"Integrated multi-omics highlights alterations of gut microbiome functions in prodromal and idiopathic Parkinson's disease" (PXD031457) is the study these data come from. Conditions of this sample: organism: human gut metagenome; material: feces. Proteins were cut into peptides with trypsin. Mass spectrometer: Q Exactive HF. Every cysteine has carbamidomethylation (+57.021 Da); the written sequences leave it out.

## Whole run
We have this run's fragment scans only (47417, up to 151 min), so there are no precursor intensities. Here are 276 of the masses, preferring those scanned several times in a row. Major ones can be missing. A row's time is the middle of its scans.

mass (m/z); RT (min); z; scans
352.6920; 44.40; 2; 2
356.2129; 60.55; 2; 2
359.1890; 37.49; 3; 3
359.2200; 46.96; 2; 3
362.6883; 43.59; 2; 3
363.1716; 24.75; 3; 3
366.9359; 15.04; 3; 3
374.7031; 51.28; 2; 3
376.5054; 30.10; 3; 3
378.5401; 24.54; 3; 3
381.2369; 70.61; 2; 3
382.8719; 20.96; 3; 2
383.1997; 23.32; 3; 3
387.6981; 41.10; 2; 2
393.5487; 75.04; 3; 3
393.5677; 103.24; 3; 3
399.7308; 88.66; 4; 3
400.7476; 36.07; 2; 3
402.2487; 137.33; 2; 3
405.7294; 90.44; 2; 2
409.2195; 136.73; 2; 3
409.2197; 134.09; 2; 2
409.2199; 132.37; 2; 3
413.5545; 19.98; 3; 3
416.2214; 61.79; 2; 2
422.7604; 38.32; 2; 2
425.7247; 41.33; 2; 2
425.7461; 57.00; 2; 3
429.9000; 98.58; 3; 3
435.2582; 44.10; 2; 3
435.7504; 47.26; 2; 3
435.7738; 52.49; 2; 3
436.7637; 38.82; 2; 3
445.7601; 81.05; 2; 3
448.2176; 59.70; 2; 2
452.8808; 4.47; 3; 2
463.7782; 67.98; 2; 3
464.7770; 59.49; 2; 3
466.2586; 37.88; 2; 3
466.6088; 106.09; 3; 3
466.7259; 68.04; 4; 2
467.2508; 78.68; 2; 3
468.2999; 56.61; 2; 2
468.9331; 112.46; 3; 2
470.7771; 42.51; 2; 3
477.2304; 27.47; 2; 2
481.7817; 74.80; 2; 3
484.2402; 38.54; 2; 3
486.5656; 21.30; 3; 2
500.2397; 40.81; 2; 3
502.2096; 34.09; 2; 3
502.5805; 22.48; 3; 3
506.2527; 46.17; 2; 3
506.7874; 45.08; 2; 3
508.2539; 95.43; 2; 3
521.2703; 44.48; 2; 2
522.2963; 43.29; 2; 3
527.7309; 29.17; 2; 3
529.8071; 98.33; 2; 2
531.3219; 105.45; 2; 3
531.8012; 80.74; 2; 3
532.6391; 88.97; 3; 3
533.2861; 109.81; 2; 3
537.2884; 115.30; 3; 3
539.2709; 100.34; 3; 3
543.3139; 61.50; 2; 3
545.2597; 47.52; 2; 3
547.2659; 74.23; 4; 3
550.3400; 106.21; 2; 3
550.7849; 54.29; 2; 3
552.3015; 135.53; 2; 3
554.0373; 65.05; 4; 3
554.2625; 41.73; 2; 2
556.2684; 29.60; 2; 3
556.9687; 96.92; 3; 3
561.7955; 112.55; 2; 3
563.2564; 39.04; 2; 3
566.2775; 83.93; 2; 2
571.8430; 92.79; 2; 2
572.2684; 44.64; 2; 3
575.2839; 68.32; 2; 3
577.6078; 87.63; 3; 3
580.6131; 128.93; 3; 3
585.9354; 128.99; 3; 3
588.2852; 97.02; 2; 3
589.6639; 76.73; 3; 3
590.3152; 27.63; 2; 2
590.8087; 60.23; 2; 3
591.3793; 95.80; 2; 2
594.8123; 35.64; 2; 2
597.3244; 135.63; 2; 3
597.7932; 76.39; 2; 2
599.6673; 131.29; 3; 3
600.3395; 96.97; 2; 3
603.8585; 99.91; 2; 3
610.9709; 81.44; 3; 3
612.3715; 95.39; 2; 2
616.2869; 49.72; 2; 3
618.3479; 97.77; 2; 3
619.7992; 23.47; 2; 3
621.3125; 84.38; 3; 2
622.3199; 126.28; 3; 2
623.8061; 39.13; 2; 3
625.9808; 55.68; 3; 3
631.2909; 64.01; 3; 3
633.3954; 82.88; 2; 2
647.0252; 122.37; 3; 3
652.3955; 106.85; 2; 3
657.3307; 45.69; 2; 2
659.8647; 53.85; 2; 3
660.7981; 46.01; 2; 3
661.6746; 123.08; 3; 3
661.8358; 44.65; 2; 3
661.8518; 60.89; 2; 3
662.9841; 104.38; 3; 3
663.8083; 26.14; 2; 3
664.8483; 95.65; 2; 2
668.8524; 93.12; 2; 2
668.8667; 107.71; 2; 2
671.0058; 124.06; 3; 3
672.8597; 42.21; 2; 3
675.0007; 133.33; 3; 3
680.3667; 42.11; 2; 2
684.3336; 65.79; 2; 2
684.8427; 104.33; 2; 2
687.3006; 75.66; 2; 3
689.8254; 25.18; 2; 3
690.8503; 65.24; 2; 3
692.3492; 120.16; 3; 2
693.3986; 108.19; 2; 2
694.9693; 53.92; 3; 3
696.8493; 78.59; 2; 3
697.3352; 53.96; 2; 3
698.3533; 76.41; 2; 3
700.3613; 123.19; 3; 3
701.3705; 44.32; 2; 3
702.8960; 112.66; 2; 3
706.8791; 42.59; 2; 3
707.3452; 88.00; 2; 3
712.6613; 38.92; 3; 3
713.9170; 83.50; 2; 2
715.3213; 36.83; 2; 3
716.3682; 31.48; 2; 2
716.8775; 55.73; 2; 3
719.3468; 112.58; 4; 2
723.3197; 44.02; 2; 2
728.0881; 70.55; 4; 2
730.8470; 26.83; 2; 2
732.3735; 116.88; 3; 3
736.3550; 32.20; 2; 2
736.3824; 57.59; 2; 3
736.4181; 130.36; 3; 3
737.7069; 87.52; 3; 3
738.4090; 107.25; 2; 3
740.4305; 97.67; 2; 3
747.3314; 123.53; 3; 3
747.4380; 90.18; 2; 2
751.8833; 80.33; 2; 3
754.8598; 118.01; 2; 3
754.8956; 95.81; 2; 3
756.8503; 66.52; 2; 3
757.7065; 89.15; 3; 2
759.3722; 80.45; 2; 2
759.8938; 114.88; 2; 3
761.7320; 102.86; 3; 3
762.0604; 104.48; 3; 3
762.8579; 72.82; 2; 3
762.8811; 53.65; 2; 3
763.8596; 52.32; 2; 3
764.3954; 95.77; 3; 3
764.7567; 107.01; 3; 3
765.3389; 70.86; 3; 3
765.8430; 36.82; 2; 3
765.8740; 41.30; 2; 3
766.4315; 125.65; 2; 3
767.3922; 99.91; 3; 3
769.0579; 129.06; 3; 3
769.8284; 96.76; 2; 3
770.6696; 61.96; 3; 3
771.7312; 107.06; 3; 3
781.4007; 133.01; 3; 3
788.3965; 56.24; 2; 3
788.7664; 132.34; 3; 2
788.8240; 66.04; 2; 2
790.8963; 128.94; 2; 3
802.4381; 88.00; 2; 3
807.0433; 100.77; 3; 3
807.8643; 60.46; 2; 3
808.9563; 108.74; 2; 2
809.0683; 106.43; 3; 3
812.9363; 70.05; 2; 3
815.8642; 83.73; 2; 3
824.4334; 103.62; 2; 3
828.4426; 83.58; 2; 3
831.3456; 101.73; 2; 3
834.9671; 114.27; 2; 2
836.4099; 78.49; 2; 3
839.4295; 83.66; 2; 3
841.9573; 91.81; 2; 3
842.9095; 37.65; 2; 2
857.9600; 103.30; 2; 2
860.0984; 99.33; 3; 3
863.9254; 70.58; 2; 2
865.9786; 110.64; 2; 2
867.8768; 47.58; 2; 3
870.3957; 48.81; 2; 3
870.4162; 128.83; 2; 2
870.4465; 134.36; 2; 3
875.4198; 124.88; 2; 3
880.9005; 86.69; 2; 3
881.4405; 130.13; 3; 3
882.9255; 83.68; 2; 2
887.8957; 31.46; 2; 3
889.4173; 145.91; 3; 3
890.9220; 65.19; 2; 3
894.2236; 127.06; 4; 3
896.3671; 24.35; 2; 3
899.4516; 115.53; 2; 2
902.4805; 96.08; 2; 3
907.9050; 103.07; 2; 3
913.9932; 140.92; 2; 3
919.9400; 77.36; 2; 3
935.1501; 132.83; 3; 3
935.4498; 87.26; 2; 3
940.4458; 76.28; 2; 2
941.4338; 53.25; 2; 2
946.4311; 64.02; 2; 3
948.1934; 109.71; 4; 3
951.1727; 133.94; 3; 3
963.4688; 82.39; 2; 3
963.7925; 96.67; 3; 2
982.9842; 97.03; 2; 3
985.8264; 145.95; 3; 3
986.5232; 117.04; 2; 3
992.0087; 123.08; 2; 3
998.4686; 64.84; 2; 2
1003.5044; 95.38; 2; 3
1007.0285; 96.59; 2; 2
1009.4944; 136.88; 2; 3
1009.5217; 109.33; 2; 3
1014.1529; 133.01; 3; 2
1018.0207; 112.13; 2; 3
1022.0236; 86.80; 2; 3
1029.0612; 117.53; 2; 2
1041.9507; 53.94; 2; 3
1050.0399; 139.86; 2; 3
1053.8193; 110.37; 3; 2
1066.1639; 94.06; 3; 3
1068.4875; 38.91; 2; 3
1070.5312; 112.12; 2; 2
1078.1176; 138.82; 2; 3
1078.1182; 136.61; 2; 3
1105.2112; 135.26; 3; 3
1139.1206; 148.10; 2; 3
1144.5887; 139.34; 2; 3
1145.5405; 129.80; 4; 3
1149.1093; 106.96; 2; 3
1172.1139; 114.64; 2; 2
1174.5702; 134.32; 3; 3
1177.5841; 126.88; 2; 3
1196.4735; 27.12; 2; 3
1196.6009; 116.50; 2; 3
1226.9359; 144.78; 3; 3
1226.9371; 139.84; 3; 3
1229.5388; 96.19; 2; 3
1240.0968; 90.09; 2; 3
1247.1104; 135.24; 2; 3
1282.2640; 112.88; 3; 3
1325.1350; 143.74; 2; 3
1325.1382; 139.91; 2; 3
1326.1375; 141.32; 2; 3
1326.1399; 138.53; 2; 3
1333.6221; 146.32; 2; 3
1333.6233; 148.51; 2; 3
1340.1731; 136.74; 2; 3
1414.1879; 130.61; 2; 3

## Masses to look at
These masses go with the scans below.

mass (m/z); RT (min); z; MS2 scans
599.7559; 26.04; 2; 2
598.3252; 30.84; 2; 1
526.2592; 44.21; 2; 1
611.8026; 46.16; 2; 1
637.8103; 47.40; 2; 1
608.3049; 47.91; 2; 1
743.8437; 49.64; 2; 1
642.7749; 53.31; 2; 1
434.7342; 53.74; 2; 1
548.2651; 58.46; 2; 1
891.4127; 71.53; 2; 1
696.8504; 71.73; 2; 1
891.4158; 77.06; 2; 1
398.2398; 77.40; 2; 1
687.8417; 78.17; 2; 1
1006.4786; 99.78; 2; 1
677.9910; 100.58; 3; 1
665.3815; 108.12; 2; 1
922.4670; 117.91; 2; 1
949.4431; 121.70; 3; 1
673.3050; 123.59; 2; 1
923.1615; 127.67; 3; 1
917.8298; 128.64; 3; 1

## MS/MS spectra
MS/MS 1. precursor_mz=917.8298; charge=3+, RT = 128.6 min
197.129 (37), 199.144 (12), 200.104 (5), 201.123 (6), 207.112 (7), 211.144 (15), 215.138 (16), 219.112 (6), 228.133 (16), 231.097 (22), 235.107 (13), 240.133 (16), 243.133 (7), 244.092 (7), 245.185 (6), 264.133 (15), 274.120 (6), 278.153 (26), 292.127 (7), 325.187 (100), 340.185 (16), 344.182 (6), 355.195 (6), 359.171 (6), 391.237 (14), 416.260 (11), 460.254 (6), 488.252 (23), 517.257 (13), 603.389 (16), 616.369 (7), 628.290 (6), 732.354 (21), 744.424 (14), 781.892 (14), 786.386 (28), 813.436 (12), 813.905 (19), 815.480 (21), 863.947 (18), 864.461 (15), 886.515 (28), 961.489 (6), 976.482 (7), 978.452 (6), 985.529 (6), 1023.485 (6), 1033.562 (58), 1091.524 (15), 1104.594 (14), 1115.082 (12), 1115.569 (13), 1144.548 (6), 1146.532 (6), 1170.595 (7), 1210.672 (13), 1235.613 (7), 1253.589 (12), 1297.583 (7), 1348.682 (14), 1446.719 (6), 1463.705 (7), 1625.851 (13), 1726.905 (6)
What each peak is:
mz,ion
278.153,y2
391.237,y3
603.389,y5
416.260,y7++
1210.672,y10
1625.851,y14
813.436,y14++
1726.905,y15
863.947,y15++
1033.562,y18++
1115.082,y19++
199.144,b2
1170.595,y20-NH3++
1115.569,b20-H2O++
325.187,internal PVQ
340.185,internal PLE
344.182,internal LET
359.171,internal PNF
488.252,internal PVQY
Peptide matches:
1. VVPVQYPLETGPNFHELIDVLLMK (confidence 0.90)

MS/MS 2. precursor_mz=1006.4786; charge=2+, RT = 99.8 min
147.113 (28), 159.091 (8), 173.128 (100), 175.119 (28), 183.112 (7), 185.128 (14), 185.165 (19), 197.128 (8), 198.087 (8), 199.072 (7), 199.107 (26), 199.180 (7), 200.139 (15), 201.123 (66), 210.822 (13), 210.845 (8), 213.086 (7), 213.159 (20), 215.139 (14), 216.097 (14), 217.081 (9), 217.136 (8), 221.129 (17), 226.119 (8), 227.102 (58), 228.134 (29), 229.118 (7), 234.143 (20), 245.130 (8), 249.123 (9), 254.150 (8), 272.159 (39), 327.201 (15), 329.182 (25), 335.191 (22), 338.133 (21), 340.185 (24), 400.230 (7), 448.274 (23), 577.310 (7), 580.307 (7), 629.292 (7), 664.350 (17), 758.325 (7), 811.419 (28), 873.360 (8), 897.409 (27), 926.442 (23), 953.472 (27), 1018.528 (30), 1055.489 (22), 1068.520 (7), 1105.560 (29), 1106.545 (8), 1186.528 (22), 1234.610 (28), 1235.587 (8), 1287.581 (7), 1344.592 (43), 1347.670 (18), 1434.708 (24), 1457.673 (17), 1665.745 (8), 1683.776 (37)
What each peak is:
mz,ion
147.113,y1
234.143,y2
335.191,y3
448.274,y4
577.310,y5
664.350,y6
811.419,y7
926.442,y8
1055.489,y9
1186.528,y10
1287.581,y11
1344.592,y12
1457.673,y13
1683.776,y15
201.123,b2
329.182,b3
1665.745,y15-H2O
897.409,y16-H2O++
183.112,b2-H2O
173.128,a2
197.128,internal LT-H2O
199.072,internal SE-H2O
199.107,internal PE-CO
200.139,internal VQ-CO
215.139,internal LT
217.081,internal SE
226.119,internal QP
227.102,internal PE
228.134,internal VQ
254.150,internal LGT-H2O
272.159,internal LGT
340.185,internal PEL
629.292,internal PELGTM
Peptide matches:
1. TVQPELGTMEDFSELTSK (confidence 0.99)

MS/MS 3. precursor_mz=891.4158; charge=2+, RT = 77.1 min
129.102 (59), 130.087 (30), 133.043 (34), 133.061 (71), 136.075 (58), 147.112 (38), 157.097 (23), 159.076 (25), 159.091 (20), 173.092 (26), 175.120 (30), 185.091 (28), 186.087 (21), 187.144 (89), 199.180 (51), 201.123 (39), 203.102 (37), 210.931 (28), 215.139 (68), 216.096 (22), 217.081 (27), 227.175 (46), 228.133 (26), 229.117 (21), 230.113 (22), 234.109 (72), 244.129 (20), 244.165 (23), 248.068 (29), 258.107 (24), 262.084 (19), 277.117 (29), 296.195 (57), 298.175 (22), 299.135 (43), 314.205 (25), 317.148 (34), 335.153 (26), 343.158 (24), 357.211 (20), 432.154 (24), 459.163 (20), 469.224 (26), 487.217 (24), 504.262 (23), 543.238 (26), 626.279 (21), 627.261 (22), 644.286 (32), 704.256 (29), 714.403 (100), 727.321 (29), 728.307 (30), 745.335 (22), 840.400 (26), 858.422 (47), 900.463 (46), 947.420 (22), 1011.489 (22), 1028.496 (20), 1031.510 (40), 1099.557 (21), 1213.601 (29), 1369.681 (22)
What each peak is:
mz,ion
133.061,y1
234.109,y2
335.153,y3
215.139,b2
745.335,b7
858.422,b8
216.096,y2-H2O
217.081,y2-NH3
317.148,y3-H2O
298.175,b3-H2O
727.321,b7-H2O
728.307,b7-NH3
840.400,b8-H2O
187.144,a2
230.113,internal SAA
296.195,internal IIS-H2O
314.205,internal IIS
343.158,internal DNI
133.043,imm C(cam)
Peptide matches:
1. TLTAEDNIISAASCTTN (confidence 0.90)

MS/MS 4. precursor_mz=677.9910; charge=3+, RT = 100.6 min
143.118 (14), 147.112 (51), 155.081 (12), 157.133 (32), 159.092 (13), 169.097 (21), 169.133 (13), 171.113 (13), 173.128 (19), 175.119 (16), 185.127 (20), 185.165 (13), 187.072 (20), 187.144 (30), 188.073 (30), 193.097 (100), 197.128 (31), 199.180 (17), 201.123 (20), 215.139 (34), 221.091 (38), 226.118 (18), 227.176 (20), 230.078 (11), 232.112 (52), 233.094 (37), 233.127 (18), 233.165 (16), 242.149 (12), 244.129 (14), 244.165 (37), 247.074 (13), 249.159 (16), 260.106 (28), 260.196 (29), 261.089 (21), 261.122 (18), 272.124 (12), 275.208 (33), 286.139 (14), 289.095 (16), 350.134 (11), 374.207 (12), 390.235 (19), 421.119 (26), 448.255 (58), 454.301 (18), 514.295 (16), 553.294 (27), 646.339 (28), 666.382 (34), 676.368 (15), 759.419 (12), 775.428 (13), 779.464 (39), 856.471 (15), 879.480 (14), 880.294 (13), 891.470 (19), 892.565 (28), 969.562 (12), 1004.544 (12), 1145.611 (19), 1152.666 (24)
What each peak is:
mz,ion
147.112,y1
275.208,y2
390.235,y3
553.294,y4
666.382,y5
779.464,y6
1152.666,y9
261.089,b2
421.119,b3
880.294,b7
233.094,a2
374.207,internal PYI
Peptide matches:
1. MECVMDNPYILLYDKK (confidence 0.99)

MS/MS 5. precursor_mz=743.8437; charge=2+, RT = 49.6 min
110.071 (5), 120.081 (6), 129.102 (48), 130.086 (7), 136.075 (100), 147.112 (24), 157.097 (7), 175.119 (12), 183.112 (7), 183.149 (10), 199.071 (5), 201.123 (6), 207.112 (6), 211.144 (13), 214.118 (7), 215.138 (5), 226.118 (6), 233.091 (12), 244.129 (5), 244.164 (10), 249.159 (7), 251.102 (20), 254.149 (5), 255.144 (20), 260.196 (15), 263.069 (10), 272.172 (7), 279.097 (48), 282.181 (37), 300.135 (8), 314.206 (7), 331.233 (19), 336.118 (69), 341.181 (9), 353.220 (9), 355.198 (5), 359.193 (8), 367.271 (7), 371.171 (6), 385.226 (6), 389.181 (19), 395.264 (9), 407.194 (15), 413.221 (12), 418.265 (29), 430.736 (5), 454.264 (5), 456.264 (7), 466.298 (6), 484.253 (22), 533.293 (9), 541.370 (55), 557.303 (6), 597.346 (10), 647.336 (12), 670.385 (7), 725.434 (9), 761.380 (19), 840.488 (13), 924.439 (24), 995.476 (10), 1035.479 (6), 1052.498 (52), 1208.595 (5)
What each peak is:
mz,ion
147.112,y1
260.196,y2
418.265,y4
533.293,y5
647.336,y6
761.380,y7
924.439,y8
995.476,y9
1052.498,y10
1208.595,y12
279.097,b2
336.118,b3
129.102,y1-H2O
130.086,y1-NH3
1035.479,y10-NH3
251.102,a2
157.097,internal GV
214.118,internal GVG
215.138,internal TL
136.075,imm Y
Peptide matches:
1. YDGVGAYNNDGTLK (confidence 0.99)

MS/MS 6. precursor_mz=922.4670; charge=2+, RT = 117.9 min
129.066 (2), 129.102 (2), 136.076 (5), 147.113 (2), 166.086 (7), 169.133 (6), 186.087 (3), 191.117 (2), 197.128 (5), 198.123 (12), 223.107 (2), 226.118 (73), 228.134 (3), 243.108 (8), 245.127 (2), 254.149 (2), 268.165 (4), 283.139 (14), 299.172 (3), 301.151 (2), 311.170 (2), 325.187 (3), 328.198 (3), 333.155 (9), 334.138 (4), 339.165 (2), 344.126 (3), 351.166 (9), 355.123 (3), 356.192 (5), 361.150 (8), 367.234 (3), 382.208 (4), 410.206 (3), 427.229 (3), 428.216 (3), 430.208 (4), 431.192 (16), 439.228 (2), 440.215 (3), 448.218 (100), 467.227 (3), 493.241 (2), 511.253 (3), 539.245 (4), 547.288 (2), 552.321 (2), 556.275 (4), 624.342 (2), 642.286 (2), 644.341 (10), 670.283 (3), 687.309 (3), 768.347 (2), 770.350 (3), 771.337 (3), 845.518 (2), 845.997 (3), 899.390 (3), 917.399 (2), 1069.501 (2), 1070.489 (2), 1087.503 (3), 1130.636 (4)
What each peak is:
mz,ion
166.086,y1
223.107,y2
351.166,y3
448.218,y4
547.288,y5
644.341,y6
129.066,b2
243.108,b3
356.192,b4
427.229,b5
556.275,b6
687.309,b7
917.399,b9
1087.503,b11
333.155,y3-H2O
334.138,y3-NH3
430.208,y4-H2O
431.192,y4-NH3
339.165,b4-NH3
410.206,b5-NH3
539.245,b6-NH3
670.283,b7-NH3
770.350,b8-H2O
771.337,b8-NH3
899.390,b9-H2O
1069.501,b11-H2O
1070.489,b11-NH3
328.198,a4
169.133,internal PV-CO
186.087,internal AN
197.128,internal PV
198.123,internal PQ-CO
226.118,internal PQ
228.134,internal NL
268.165,internal GLP
283.139,internal PQG
299.172,internal ANL
325.187,internal VPQ
367.234,internal GLPV
382.208,internal VPQG
428.216,internal NLAE
Peptide matches:
1. GANLAEMTEIGLPVPQGF (confidence 0.99)

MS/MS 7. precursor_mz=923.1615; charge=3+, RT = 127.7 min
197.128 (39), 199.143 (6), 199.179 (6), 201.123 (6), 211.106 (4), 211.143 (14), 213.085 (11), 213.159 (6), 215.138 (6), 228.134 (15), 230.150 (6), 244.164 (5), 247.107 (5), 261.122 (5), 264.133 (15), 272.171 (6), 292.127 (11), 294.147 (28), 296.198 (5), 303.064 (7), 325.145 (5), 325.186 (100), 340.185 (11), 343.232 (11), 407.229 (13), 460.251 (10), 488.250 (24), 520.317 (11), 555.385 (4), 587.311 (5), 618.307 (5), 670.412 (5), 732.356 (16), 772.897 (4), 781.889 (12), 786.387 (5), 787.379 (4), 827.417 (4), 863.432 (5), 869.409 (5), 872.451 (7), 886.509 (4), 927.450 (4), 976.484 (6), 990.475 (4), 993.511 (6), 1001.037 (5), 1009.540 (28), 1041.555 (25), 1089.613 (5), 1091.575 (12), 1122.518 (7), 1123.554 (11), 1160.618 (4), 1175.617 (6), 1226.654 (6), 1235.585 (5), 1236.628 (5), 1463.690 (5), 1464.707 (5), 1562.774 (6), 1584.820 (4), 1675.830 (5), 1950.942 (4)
Against scan 1, the neutral mass is about 16.00 Da heavier. Recurring here: that scan's b2. Moved by the same mass, divided by the ion's charge: that scan's y2 to 294.147, y3 to 407.229, y18++ to 1041.555.
What each peak is:
mz,ion
294.147,y2
407.229,y3
520.317,y4
1089.613,y9
1584.820,y13
1041.555,y18++
1236.628,y21++
199.143,b2
296.198,b3
230.150,y2-CH4SO
343.232,y3-CH4SO
555.385,y5-CH4SO
670.412,y6-CH4SO
863.432,y15-NH3++
Peptide matches:
1. VVPVQYPLETGPNFHELIDVLLM(+15.99)K (confidence 0.90)

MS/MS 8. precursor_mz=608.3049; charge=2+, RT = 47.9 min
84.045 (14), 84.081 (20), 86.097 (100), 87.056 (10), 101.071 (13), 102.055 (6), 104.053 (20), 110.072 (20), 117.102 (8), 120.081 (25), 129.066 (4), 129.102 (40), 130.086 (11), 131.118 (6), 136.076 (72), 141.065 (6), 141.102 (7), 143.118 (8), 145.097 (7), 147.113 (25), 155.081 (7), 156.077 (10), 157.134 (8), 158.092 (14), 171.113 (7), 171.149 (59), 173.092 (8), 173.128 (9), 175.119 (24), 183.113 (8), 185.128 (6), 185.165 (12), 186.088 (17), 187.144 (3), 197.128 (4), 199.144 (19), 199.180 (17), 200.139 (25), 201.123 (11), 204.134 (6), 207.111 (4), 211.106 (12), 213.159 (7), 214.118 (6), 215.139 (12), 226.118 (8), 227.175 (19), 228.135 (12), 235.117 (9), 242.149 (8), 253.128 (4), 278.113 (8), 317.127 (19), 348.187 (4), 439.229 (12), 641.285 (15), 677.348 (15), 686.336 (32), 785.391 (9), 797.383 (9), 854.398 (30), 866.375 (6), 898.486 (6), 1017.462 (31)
What each peak is: no ion series assigned
Peptide matches: no confident match

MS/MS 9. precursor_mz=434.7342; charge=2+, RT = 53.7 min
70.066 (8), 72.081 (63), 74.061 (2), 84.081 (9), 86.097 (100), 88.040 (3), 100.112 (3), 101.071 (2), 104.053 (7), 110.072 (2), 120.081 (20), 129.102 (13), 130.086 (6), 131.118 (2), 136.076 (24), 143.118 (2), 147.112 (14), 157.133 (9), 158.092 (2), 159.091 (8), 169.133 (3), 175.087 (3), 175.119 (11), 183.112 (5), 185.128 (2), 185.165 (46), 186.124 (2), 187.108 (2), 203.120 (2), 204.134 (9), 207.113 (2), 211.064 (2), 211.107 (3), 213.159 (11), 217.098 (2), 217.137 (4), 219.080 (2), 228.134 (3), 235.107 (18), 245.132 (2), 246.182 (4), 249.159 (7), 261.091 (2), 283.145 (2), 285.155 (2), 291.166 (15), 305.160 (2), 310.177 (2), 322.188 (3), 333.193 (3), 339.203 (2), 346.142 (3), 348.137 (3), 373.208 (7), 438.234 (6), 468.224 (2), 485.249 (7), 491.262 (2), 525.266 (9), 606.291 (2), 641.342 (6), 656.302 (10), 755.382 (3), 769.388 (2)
What each peak is:
mz,ion
147.112,y1
204.134,y2
291.166,y3
438.234,y4
525.266,y5
656.302,y6
769.388,y7
213.159,b2
129.102,y1-H2O
130.086,y1-NH3
186.124,y2-H2O
187.108,y2-NH3
211.107,y4-NH3++
185.165,a2
207.113,internal SF-CO
217.098,internal SF-H2O
217.137,internal LM-CO
219.080,internal MS
235.107,internal SF
245.132,internal LM
72.081,imm V
84.081,imm K-NH3
86.097,imm L/I
104.053,imm M
120.081,imm F
Peptide matches:
1. VLMSFSGK (confidence 0.99)

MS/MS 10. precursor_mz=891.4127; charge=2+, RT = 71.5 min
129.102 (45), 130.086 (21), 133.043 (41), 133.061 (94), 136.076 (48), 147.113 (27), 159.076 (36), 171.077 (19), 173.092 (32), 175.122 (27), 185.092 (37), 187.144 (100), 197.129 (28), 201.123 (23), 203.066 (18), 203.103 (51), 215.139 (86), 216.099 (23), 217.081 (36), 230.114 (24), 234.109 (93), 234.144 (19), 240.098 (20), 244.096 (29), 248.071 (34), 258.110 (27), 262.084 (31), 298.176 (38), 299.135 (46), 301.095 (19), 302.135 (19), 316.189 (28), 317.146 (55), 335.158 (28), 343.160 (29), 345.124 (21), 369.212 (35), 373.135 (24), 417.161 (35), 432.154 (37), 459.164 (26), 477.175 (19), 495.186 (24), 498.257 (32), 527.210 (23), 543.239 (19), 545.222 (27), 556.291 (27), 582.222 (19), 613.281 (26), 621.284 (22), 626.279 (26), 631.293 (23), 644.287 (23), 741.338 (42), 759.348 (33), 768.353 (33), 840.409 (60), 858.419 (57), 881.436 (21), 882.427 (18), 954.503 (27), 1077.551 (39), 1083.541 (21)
Same precursor as scan 3, but 6 min earlier. Shared peaks include scan 3's b2, b8, y1, y2 and y3.
What each peak is:
mz,ion
133.061,y1
234.109,y2
335.158,y3
495.186,y4
582.222,y5
215.139,b2
316.189,b3
631.293,b6
858.419,b8
216.099,y2-H2O
217.081,y2-NH3
317.146,y3-H2O
477.175,y4-H2O
197.129,b2-H2O
298.176,b3-H2O
369.212,b4-H2O
498.257,b5-H2O
613.281,b6-H2O
840.409,b8-H2O
187.144,a2
159.076,internal SA
173.092,internal TA
185.092,internal TT-H2O
201.123,internal IS
203.103,internal TT
230.114,internal SAA
248.071,internal SC
262.084,internal CT
302.135,internal TAE
343.160,internal DNI
417.161,internal TAED
133.043,imm C(cam)
Peptide matches:
1. TLTAEDNIISAASCTTN (confidence 0.99)

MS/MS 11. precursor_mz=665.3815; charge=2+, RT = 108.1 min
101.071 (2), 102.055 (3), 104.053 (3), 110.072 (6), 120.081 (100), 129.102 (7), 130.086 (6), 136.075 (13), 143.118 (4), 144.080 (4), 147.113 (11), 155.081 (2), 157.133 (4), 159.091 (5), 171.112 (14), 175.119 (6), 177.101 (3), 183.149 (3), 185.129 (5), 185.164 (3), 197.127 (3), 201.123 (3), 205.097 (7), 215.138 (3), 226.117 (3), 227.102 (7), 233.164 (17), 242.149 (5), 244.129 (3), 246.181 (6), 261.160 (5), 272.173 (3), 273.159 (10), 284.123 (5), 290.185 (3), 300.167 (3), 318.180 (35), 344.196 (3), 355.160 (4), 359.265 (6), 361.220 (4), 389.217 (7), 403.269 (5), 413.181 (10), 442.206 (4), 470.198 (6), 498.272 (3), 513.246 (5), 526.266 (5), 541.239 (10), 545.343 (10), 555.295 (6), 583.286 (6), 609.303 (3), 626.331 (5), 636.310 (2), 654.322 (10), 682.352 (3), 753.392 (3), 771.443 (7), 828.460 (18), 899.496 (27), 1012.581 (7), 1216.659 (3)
What each peak is:
mz,ion
147.113,y1
246.181,y2
359.265,y3
545.343,y4
771.443,y6
828.460,y7
899.496,y8
1012.581,y9
1216.659,y11
171.112,b2
318.180,b3
129.102,y1-H2O
130.086,y1-NH3
300.167,b3-H2O
143.118,a2
290.185,a3
155.081,internal GP
157.133,internal IA-CO
177.101,internal GF-CO
185.129,internal IA
205.097,internal GF
226.117,internal AGP
227.102,internal PE
233.164,internal FI-CO
242.149,internal IAG
261.160,internal FI
284.123,internal GPE
355.160,internal AGPE
389.217,internal GFIA
413.181,internal PEW
526.266,internal PEWI
102.055,imm E
120.081,imm F
159.091,imm W
Peptide matches:
1. IGFIAGPEWIVK (confidence 0.99)

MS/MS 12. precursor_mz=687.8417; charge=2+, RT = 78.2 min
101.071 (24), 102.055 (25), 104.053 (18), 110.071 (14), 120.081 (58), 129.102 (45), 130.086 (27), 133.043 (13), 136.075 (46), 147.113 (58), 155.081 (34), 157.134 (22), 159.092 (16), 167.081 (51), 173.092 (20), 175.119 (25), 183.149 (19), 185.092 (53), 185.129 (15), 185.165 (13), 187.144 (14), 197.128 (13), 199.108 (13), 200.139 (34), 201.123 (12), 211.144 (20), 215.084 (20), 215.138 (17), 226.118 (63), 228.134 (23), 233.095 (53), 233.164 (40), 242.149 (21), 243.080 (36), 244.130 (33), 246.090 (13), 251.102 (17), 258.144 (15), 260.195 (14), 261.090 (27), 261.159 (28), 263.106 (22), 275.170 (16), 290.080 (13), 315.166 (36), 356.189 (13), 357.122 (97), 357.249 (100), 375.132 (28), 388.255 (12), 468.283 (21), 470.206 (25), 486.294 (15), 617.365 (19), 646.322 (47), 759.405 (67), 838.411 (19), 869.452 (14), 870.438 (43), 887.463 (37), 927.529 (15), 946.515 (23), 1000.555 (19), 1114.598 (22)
What each peak is:
mz,ion
147.113,y1
260.195,y2
357.249,y3
486.294,y4
646.322,y5
759.405,y6
887.463,y7
1000.555,y8
1114.598,y9
261.090,b2
375.132,b3
129.102,y1-H2O
130.086,y1-NH3
468.283,y4-H2O
869.452,y7-H2O
870.438,y7-NH3
243.080,b2-H2O
357.122,b3-H2O
470.206,b4-H2O
102.055,a1
233.095,a2
183.149,internal PL-CO
200.139,internal NL-CO
211.144,internal PL
228.134,internal NL
242.149,internal LQ
246.090,internal MN
290.080,internal CE
101.071,imm Q
104.053,imm M
133.043,imm C(cam)
Peptide matches:
1. EMNLQLCEPLK (confidence 0.99)

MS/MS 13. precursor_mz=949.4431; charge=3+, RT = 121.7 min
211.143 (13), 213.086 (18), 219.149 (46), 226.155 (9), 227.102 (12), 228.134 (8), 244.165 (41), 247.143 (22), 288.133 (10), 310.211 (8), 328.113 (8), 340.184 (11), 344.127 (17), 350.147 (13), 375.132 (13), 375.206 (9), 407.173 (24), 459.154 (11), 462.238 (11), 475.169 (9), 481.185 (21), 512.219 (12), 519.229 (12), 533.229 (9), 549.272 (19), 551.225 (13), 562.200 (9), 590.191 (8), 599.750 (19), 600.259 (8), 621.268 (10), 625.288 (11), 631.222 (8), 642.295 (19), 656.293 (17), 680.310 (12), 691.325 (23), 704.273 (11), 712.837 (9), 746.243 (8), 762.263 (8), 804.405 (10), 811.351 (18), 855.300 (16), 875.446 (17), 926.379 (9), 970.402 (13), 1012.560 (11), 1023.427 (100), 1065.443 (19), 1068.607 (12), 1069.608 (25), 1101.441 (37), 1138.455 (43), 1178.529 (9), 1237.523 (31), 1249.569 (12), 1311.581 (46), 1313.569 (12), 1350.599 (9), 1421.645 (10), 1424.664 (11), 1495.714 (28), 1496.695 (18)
What each peak is:
mz,ion
244.165,y2
375.206,y3
462.238,y4
549.272,y5
680.310,y6
811.351,y7
926.379,y8
1023.427,y9
512.219,y9++
1138.455,y10
1237.523,y11
1350.599,y12
1421.645,y13
247.143,b2
407.173,b3
621.268,b5
970.402,b8
1101.441,b9
551.225,b9++
599.750,b10++
1311.581,b11
656.293,b11++
1424.664,b12
712.837,b12++
1495.714,b13
226.155,y2-H2O
219.149,a2
211.143,internal PI
213.086,internal DP
328.113,internal DPD
344.127,internal DMP
350.147,internal DPH
375.132,internal CVD
459.154,internal DPDM
475.169,internal PDMM
481.185,internal PHDM
562.200,internal PDMMS
691.325,internal PHDMPI
Peptide matches:
1. FVCVDPHDMPIIAIVDPDMMSSMPK selected as M+1 (confidence 0.99)

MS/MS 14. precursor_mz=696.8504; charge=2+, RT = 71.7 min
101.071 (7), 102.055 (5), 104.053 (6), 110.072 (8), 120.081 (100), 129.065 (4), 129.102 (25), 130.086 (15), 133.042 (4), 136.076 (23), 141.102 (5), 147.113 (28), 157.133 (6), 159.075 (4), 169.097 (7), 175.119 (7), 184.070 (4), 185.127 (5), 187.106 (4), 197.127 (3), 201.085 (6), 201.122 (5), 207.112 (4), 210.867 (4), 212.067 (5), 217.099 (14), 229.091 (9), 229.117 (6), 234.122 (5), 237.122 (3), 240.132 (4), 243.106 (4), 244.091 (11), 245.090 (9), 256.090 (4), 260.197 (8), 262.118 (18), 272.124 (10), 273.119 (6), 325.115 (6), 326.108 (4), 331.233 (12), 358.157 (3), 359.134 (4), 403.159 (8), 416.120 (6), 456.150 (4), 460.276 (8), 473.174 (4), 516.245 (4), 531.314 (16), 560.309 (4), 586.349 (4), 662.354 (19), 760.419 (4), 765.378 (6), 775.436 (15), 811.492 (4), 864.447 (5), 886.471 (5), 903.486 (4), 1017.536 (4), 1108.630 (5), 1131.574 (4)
What each peak is:
mz,ion
147.113,y1
260.197,y2
331.233,y3
460.276,y4
531.314,y5
662.354,y6
775.436,y7
903.486,y8
1017.536,y9
1131.574,y10
262.118,b2
129.102,y1-H2O
130.086,y1-NH3
886.471,y8-NH3
245.090,b2-NH3
359.134,b3-NH3
473.174,b4-NH3
234.122,a2
157.133,internal AI-CO
185.127,internal AI
201.085,internal AE
229.091,internal NN
243.106,internal NQ
272.124,internal AEA
101.071,imm Q
102.055,imm E
104.053,imm M
120.081,imm F
Peptide matches:
1. FNNNQLMAEAIK (confidence 0.99)

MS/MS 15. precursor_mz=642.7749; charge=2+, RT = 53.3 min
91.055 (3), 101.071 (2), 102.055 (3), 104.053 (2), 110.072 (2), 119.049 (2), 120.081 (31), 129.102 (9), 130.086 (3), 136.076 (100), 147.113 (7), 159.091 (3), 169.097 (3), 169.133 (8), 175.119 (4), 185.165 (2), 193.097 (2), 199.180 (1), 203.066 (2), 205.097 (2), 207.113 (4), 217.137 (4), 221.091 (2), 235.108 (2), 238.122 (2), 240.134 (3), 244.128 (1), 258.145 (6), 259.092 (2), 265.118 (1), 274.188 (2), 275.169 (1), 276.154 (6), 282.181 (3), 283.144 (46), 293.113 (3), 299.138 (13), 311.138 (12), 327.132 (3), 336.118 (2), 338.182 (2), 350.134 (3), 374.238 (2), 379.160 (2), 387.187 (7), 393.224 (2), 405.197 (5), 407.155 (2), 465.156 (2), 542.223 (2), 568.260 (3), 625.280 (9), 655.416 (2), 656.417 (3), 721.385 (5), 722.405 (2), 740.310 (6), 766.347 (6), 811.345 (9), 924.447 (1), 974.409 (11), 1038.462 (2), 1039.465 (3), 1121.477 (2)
What each peak is:
mz,ion
147.113,y1
276.154,y2
405.197,y3
568.260,y4
625.280,y5
740.310,y6
811.345,y7
974.409,y8
1121.477,y9
311.138,b2
129.102,y1-H2O
130.086,y1-NH3
258.145,y2-H2O
387.187,y3-H2O
283.144,a2
193.097,internal GY-CO
207.113,internal YA-CO
221.091,internal GY
235.108,internal YA
259.092,internal EE
265.118,internal YE-CO
293.113,internal YE
336.118,internal DGY
350.134,internal YAD
407.155,internal YADG
102.055,imm E
120.081,imm F
136.076,imm Y
Peptide matches:
1. YFYADGYEEK (confidence 0.99)

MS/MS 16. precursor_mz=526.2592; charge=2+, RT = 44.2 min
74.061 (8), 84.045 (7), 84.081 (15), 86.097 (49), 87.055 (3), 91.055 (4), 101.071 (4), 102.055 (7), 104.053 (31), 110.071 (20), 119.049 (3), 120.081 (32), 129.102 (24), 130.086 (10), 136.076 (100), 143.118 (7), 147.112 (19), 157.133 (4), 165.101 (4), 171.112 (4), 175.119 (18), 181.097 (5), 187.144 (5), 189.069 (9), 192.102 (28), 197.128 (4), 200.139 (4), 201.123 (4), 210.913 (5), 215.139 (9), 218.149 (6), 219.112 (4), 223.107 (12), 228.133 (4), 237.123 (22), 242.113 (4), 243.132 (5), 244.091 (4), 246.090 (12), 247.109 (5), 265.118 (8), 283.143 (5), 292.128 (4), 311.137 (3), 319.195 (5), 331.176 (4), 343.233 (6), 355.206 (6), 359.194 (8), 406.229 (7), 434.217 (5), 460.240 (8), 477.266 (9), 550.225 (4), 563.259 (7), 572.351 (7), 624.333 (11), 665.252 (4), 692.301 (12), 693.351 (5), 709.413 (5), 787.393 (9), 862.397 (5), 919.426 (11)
What each peak is:
mz,ion
147.112,y1
218.149,y2
319.195,y3
406.229,y4
477.266,y5
624.333,y6
787.393,y7
265.118,b2
129.102,y1-H2O
130.086,y1-NH3
200.139,y2-H2O
201.123,y2-NH3
460.240,y5-NH3
247.109,b2-H2O
237.123,a2
74.061,imm T
84.081,imm K-NH3
120.081,imm F
136.076,imm Y
Peptide matches:
1. YTYFASTAK (confidence 0.99)
Apparently also in the isolation window: MGGLEEMQR, charge 2, m/z 525.74; its peaks: y1 175.119, b2 189.069, b3 246.090, y3 434.217, y4 563.259, y5 692.301, y8 919.426

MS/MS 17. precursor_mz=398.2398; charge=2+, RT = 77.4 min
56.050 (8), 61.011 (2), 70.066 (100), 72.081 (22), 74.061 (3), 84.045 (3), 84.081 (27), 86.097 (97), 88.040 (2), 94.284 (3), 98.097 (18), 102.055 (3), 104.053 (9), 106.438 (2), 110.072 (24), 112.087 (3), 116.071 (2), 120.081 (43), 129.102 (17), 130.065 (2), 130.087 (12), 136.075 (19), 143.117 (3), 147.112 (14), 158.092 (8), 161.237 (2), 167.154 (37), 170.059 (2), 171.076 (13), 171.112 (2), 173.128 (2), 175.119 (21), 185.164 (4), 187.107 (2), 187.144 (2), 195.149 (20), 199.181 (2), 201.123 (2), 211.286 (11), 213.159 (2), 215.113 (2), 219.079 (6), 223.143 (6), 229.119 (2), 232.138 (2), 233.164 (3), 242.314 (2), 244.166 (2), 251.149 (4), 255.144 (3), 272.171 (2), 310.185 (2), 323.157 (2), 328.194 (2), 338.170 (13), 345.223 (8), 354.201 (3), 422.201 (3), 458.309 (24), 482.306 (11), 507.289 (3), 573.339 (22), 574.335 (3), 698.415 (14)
What each peak is: no ion series assigned
Peptide matches: no confident match

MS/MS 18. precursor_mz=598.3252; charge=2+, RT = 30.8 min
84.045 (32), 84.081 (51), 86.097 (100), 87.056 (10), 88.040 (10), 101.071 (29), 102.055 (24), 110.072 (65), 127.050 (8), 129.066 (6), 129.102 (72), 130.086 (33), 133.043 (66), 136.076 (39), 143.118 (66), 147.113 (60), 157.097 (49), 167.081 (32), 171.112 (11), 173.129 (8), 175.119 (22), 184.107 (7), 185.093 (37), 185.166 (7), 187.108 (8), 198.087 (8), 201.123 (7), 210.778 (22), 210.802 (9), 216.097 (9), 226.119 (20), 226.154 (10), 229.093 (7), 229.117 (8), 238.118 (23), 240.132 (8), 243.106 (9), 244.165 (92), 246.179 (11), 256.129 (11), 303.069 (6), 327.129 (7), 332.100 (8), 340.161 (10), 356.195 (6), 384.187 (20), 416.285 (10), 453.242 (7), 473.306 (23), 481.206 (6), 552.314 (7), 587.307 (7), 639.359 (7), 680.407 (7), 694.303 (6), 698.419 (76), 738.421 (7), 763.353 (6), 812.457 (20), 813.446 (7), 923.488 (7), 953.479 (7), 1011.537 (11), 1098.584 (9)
What each peak is: no ion series assigned
Peptide matches: no confident match

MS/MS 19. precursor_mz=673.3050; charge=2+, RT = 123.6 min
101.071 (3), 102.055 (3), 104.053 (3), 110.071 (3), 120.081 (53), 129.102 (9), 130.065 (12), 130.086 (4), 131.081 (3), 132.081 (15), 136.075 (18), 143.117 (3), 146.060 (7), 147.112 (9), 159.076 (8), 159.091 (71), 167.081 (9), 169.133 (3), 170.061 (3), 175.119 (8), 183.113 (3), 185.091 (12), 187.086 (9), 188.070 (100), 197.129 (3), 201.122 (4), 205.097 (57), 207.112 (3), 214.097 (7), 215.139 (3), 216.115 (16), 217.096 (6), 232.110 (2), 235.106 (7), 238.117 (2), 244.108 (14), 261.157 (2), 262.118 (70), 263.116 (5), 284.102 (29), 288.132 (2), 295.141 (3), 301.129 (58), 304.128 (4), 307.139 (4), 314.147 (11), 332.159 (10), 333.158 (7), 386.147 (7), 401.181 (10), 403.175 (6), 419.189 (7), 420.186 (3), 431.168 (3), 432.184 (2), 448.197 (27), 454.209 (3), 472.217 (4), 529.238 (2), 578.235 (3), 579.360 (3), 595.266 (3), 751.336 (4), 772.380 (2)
What each peak is:
mz,ion
205.097,y1
262.118,y2
333.158,y3
420.186,y4
751.336,y7
301.129,b2
448.197,b3
595.266,b4
187.086,y1-H2O
244.108,y2-H2O
284.102,b2-NH3
431.168,b3-NH3
578.235,b4-NH3
131.081,internal SA-CO
159.076,internal SA
167.081,internal PS-H2O
185.091,internal PS
207.112,internal SF-CO
217.096,internal SF-H2O
235.106,internal SF
295.141,internal FF
314.147,internal FPS-H2O
332.159,internal FPS
419.189,internal PSFS
120.081,imm F
159.091,imm W
Peptide matches:
1. WNFFPSFSAGW (confidence 0.99)

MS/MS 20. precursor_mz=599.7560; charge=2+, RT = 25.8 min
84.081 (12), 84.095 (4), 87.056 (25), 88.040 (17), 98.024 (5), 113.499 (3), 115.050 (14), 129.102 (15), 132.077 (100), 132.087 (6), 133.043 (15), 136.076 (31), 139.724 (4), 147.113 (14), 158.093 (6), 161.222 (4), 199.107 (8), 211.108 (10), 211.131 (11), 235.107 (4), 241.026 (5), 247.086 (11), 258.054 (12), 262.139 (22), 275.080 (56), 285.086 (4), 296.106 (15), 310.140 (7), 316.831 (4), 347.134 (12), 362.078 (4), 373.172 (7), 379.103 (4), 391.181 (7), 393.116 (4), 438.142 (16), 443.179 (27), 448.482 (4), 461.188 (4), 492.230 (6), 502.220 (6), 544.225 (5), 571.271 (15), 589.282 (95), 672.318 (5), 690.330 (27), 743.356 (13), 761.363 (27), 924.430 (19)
What each peak is:
mz,ion
147.113,y1
262.139,y2
391.181,y3
492.230,y4
589.282,y5
690.330,y6
761.363,y7
924.430,y8
275.080,b2
438.142,b3
129.102,y1-H2O
373.172,y3-H2O
571.271,y5-H2O
672.318,y6-H2O
743.356,y7-H2O
258.054,b2-NH3
87.056,a1
247.086,a2
199.107,internal TP
235.107,internal YA
443.179,internal PTED
84.081,imm K-NH3
88.040,imm D
133.043,imm C(cam)
136.076,imm Y
Peptide matches:
1. NCYATPTEDK (confidence 0.99)

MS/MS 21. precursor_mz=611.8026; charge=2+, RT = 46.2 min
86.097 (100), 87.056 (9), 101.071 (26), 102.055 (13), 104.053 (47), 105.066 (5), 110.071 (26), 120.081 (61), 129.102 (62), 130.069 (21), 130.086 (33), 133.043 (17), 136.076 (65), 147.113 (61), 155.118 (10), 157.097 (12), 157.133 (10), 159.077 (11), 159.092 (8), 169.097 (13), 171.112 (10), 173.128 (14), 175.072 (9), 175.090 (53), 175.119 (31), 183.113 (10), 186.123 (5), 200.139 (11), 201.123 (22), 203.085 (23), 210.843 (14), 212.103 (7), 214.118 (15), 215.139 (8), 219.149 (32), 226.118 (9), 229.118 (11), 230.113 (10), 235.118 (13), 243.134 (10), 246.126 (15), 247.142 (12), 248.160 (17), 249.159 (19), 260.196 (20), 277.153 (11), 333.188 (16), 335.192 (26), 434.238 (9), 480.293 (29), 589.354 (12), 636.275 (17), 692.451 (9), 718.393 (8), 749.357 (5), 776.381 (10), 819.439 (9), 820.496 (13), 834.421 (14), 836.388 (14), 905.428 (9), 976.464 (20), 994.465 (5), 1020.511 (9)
What each peak is:
mz,ion
147.113,y1
260.196,y2
589.354,y5
718.393,y6
819.439,y7
1020.511,y9
203.085,b2
129.102,y1-H2O
130.086,y1-NH3
175.090,a2
86.097,imm L/I
87.056,imm N
102.055,imm E
104.053,imm M
Peptide matches:
1. MASNTESLEIK (confidence 0.99)

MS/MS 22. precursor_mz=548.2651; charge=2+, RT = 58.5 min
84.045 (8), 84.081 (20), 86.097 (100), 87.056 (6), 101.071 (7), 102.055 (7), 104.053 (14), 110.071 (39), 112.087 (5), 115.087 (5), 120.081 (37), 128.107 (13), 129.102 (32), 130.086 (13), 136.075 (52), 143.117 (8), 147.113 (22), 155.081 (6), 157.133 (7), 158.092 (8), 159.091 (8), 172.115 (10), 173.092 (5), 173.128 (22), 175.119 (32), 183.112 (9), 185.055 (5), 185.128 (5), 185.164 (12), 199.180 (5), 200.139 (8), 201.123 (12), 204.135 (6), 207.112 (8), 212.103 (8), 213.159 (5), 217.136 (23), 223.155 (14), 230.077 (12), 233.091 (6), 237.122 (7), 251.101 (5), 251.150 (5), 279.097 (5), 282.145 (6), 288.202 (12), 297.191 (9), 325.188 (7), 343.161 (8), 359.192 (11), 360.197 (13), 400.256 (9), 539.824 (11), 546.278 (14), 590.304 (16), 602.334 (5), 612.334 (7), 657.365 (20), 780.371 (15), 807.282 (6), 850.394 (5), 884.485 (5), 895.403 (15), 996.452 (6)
What each peak is:
mz,ion
175.119,y1
360.197,y3
546.278,y4
780.371,y6
895.403,y7
996.452,y8
201.123,b2
158.092,y1-NH3
183.112,b2-H2O
173.128,a2
84.045,imm Q-NH3
101.071,imm Q
112.087,imm R-NH3
120.081,imm F
159.091,imm W
Peptide matches:
1. VTDSFWGQR (confidence 0.99)

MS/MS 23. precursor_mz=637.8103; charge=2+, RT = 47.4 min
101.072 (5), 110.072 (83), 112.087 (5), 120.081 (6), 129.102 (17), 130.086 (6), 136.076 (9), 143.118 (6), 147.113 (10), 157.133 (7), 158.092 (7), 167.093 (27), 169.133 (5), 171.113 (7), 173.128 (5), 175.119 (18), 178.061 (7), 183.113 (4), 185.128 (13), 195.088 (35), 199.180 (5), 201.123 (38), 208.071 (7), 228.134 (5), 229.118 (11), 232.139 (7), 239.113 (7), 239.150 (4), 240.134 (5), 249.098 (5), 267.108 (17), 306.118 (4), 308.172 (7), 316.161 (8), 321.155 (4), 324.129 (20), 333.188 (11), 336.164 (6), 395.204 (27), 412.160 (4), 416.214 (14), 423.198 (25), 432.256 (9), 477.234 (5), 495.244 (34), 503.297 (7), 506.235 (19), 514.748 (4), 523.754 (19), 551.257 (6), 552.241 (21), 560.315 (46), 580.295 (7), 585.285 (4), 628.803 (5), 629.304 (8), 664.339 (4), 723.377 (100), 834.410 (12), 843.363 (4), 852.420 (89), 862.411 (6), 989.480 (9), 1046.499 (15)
What each peak is:
mz,ion
175.119,y1
232.139,y2
333.188,y3
432.256,y4
503.297,y5
560.315,y6
723.377,y7
852.420,y8
989.480,y9
495.244,y9++
1046.499,y10
523.754,y10++
580.295,y11++
229.118,b2
423.198,b4
552.241,b5
843.363,b8
158.092,y1-NH3
316.161,y3-NH3
834.410,y8-H2O
514.748,y10-H2O++
201.123,a2
395.204,a4
628.803,precursor-H2O++
143.118,internal LG-CO
167.093,internal GH-CO
171.113,internal LG
195.088,internal GH
228.134,internal GAV
239.113,internal HE-CO
249.098,internal HE-H2O
267.108,internal HE
306.118,internal GHE-H2O
308.172,internal LGH
324.129,internal GHE
110.072,imm H
112.087,imm R-NH3
136.076,imm Y
Peptide matches:
1. DLGHEYGAVTGR (confidence 0.99)

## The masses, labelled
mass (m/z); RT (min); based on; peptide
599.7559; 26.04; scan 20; NCYATPTEDK
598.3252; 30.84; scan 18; not assigned
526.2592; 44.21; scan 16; YTYFASTAK
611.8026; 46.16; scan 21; MASNTESLEIK
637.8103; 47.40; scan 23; DLGHEYGAVTGR
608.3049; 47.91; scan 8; not assigned
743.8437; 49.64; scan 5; YDGVGAYNNDGTLK
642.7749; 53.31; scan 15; YFYADGYEEK
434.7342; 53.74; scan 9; VLMSFSGK
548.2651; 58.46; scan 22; VTDSFWGQR
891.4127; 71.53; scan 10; TLTAEDNIISAASCTTN
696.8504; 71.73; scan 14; FNNNQLMAEAIK
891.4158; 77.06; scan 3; TLTAEDNIISAASCTTN
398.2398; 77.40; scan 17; not assigned
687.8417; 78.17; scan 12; EMNLQLCEPLK
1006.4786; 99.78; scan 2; TVQPELGTMEDFSELTSK
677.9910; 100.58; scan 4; MECVMDNPYILLYDKK
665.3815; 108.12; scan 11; IGFIAGPEWIVK
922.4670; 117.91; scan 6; GANLAEMTEIGLPVPQGF
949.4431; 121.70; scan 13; FVCVDPHDMPIIAIVDPDMMSSMPK selected as M+1
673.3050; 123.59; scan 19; WNFFPSFSAGW
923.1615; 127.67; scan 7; VVPVQYPLETGPNFHELIDVLLM(+15.99)K
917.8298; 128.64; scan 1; VVPVQYPLETGPNFHELIDVLLMK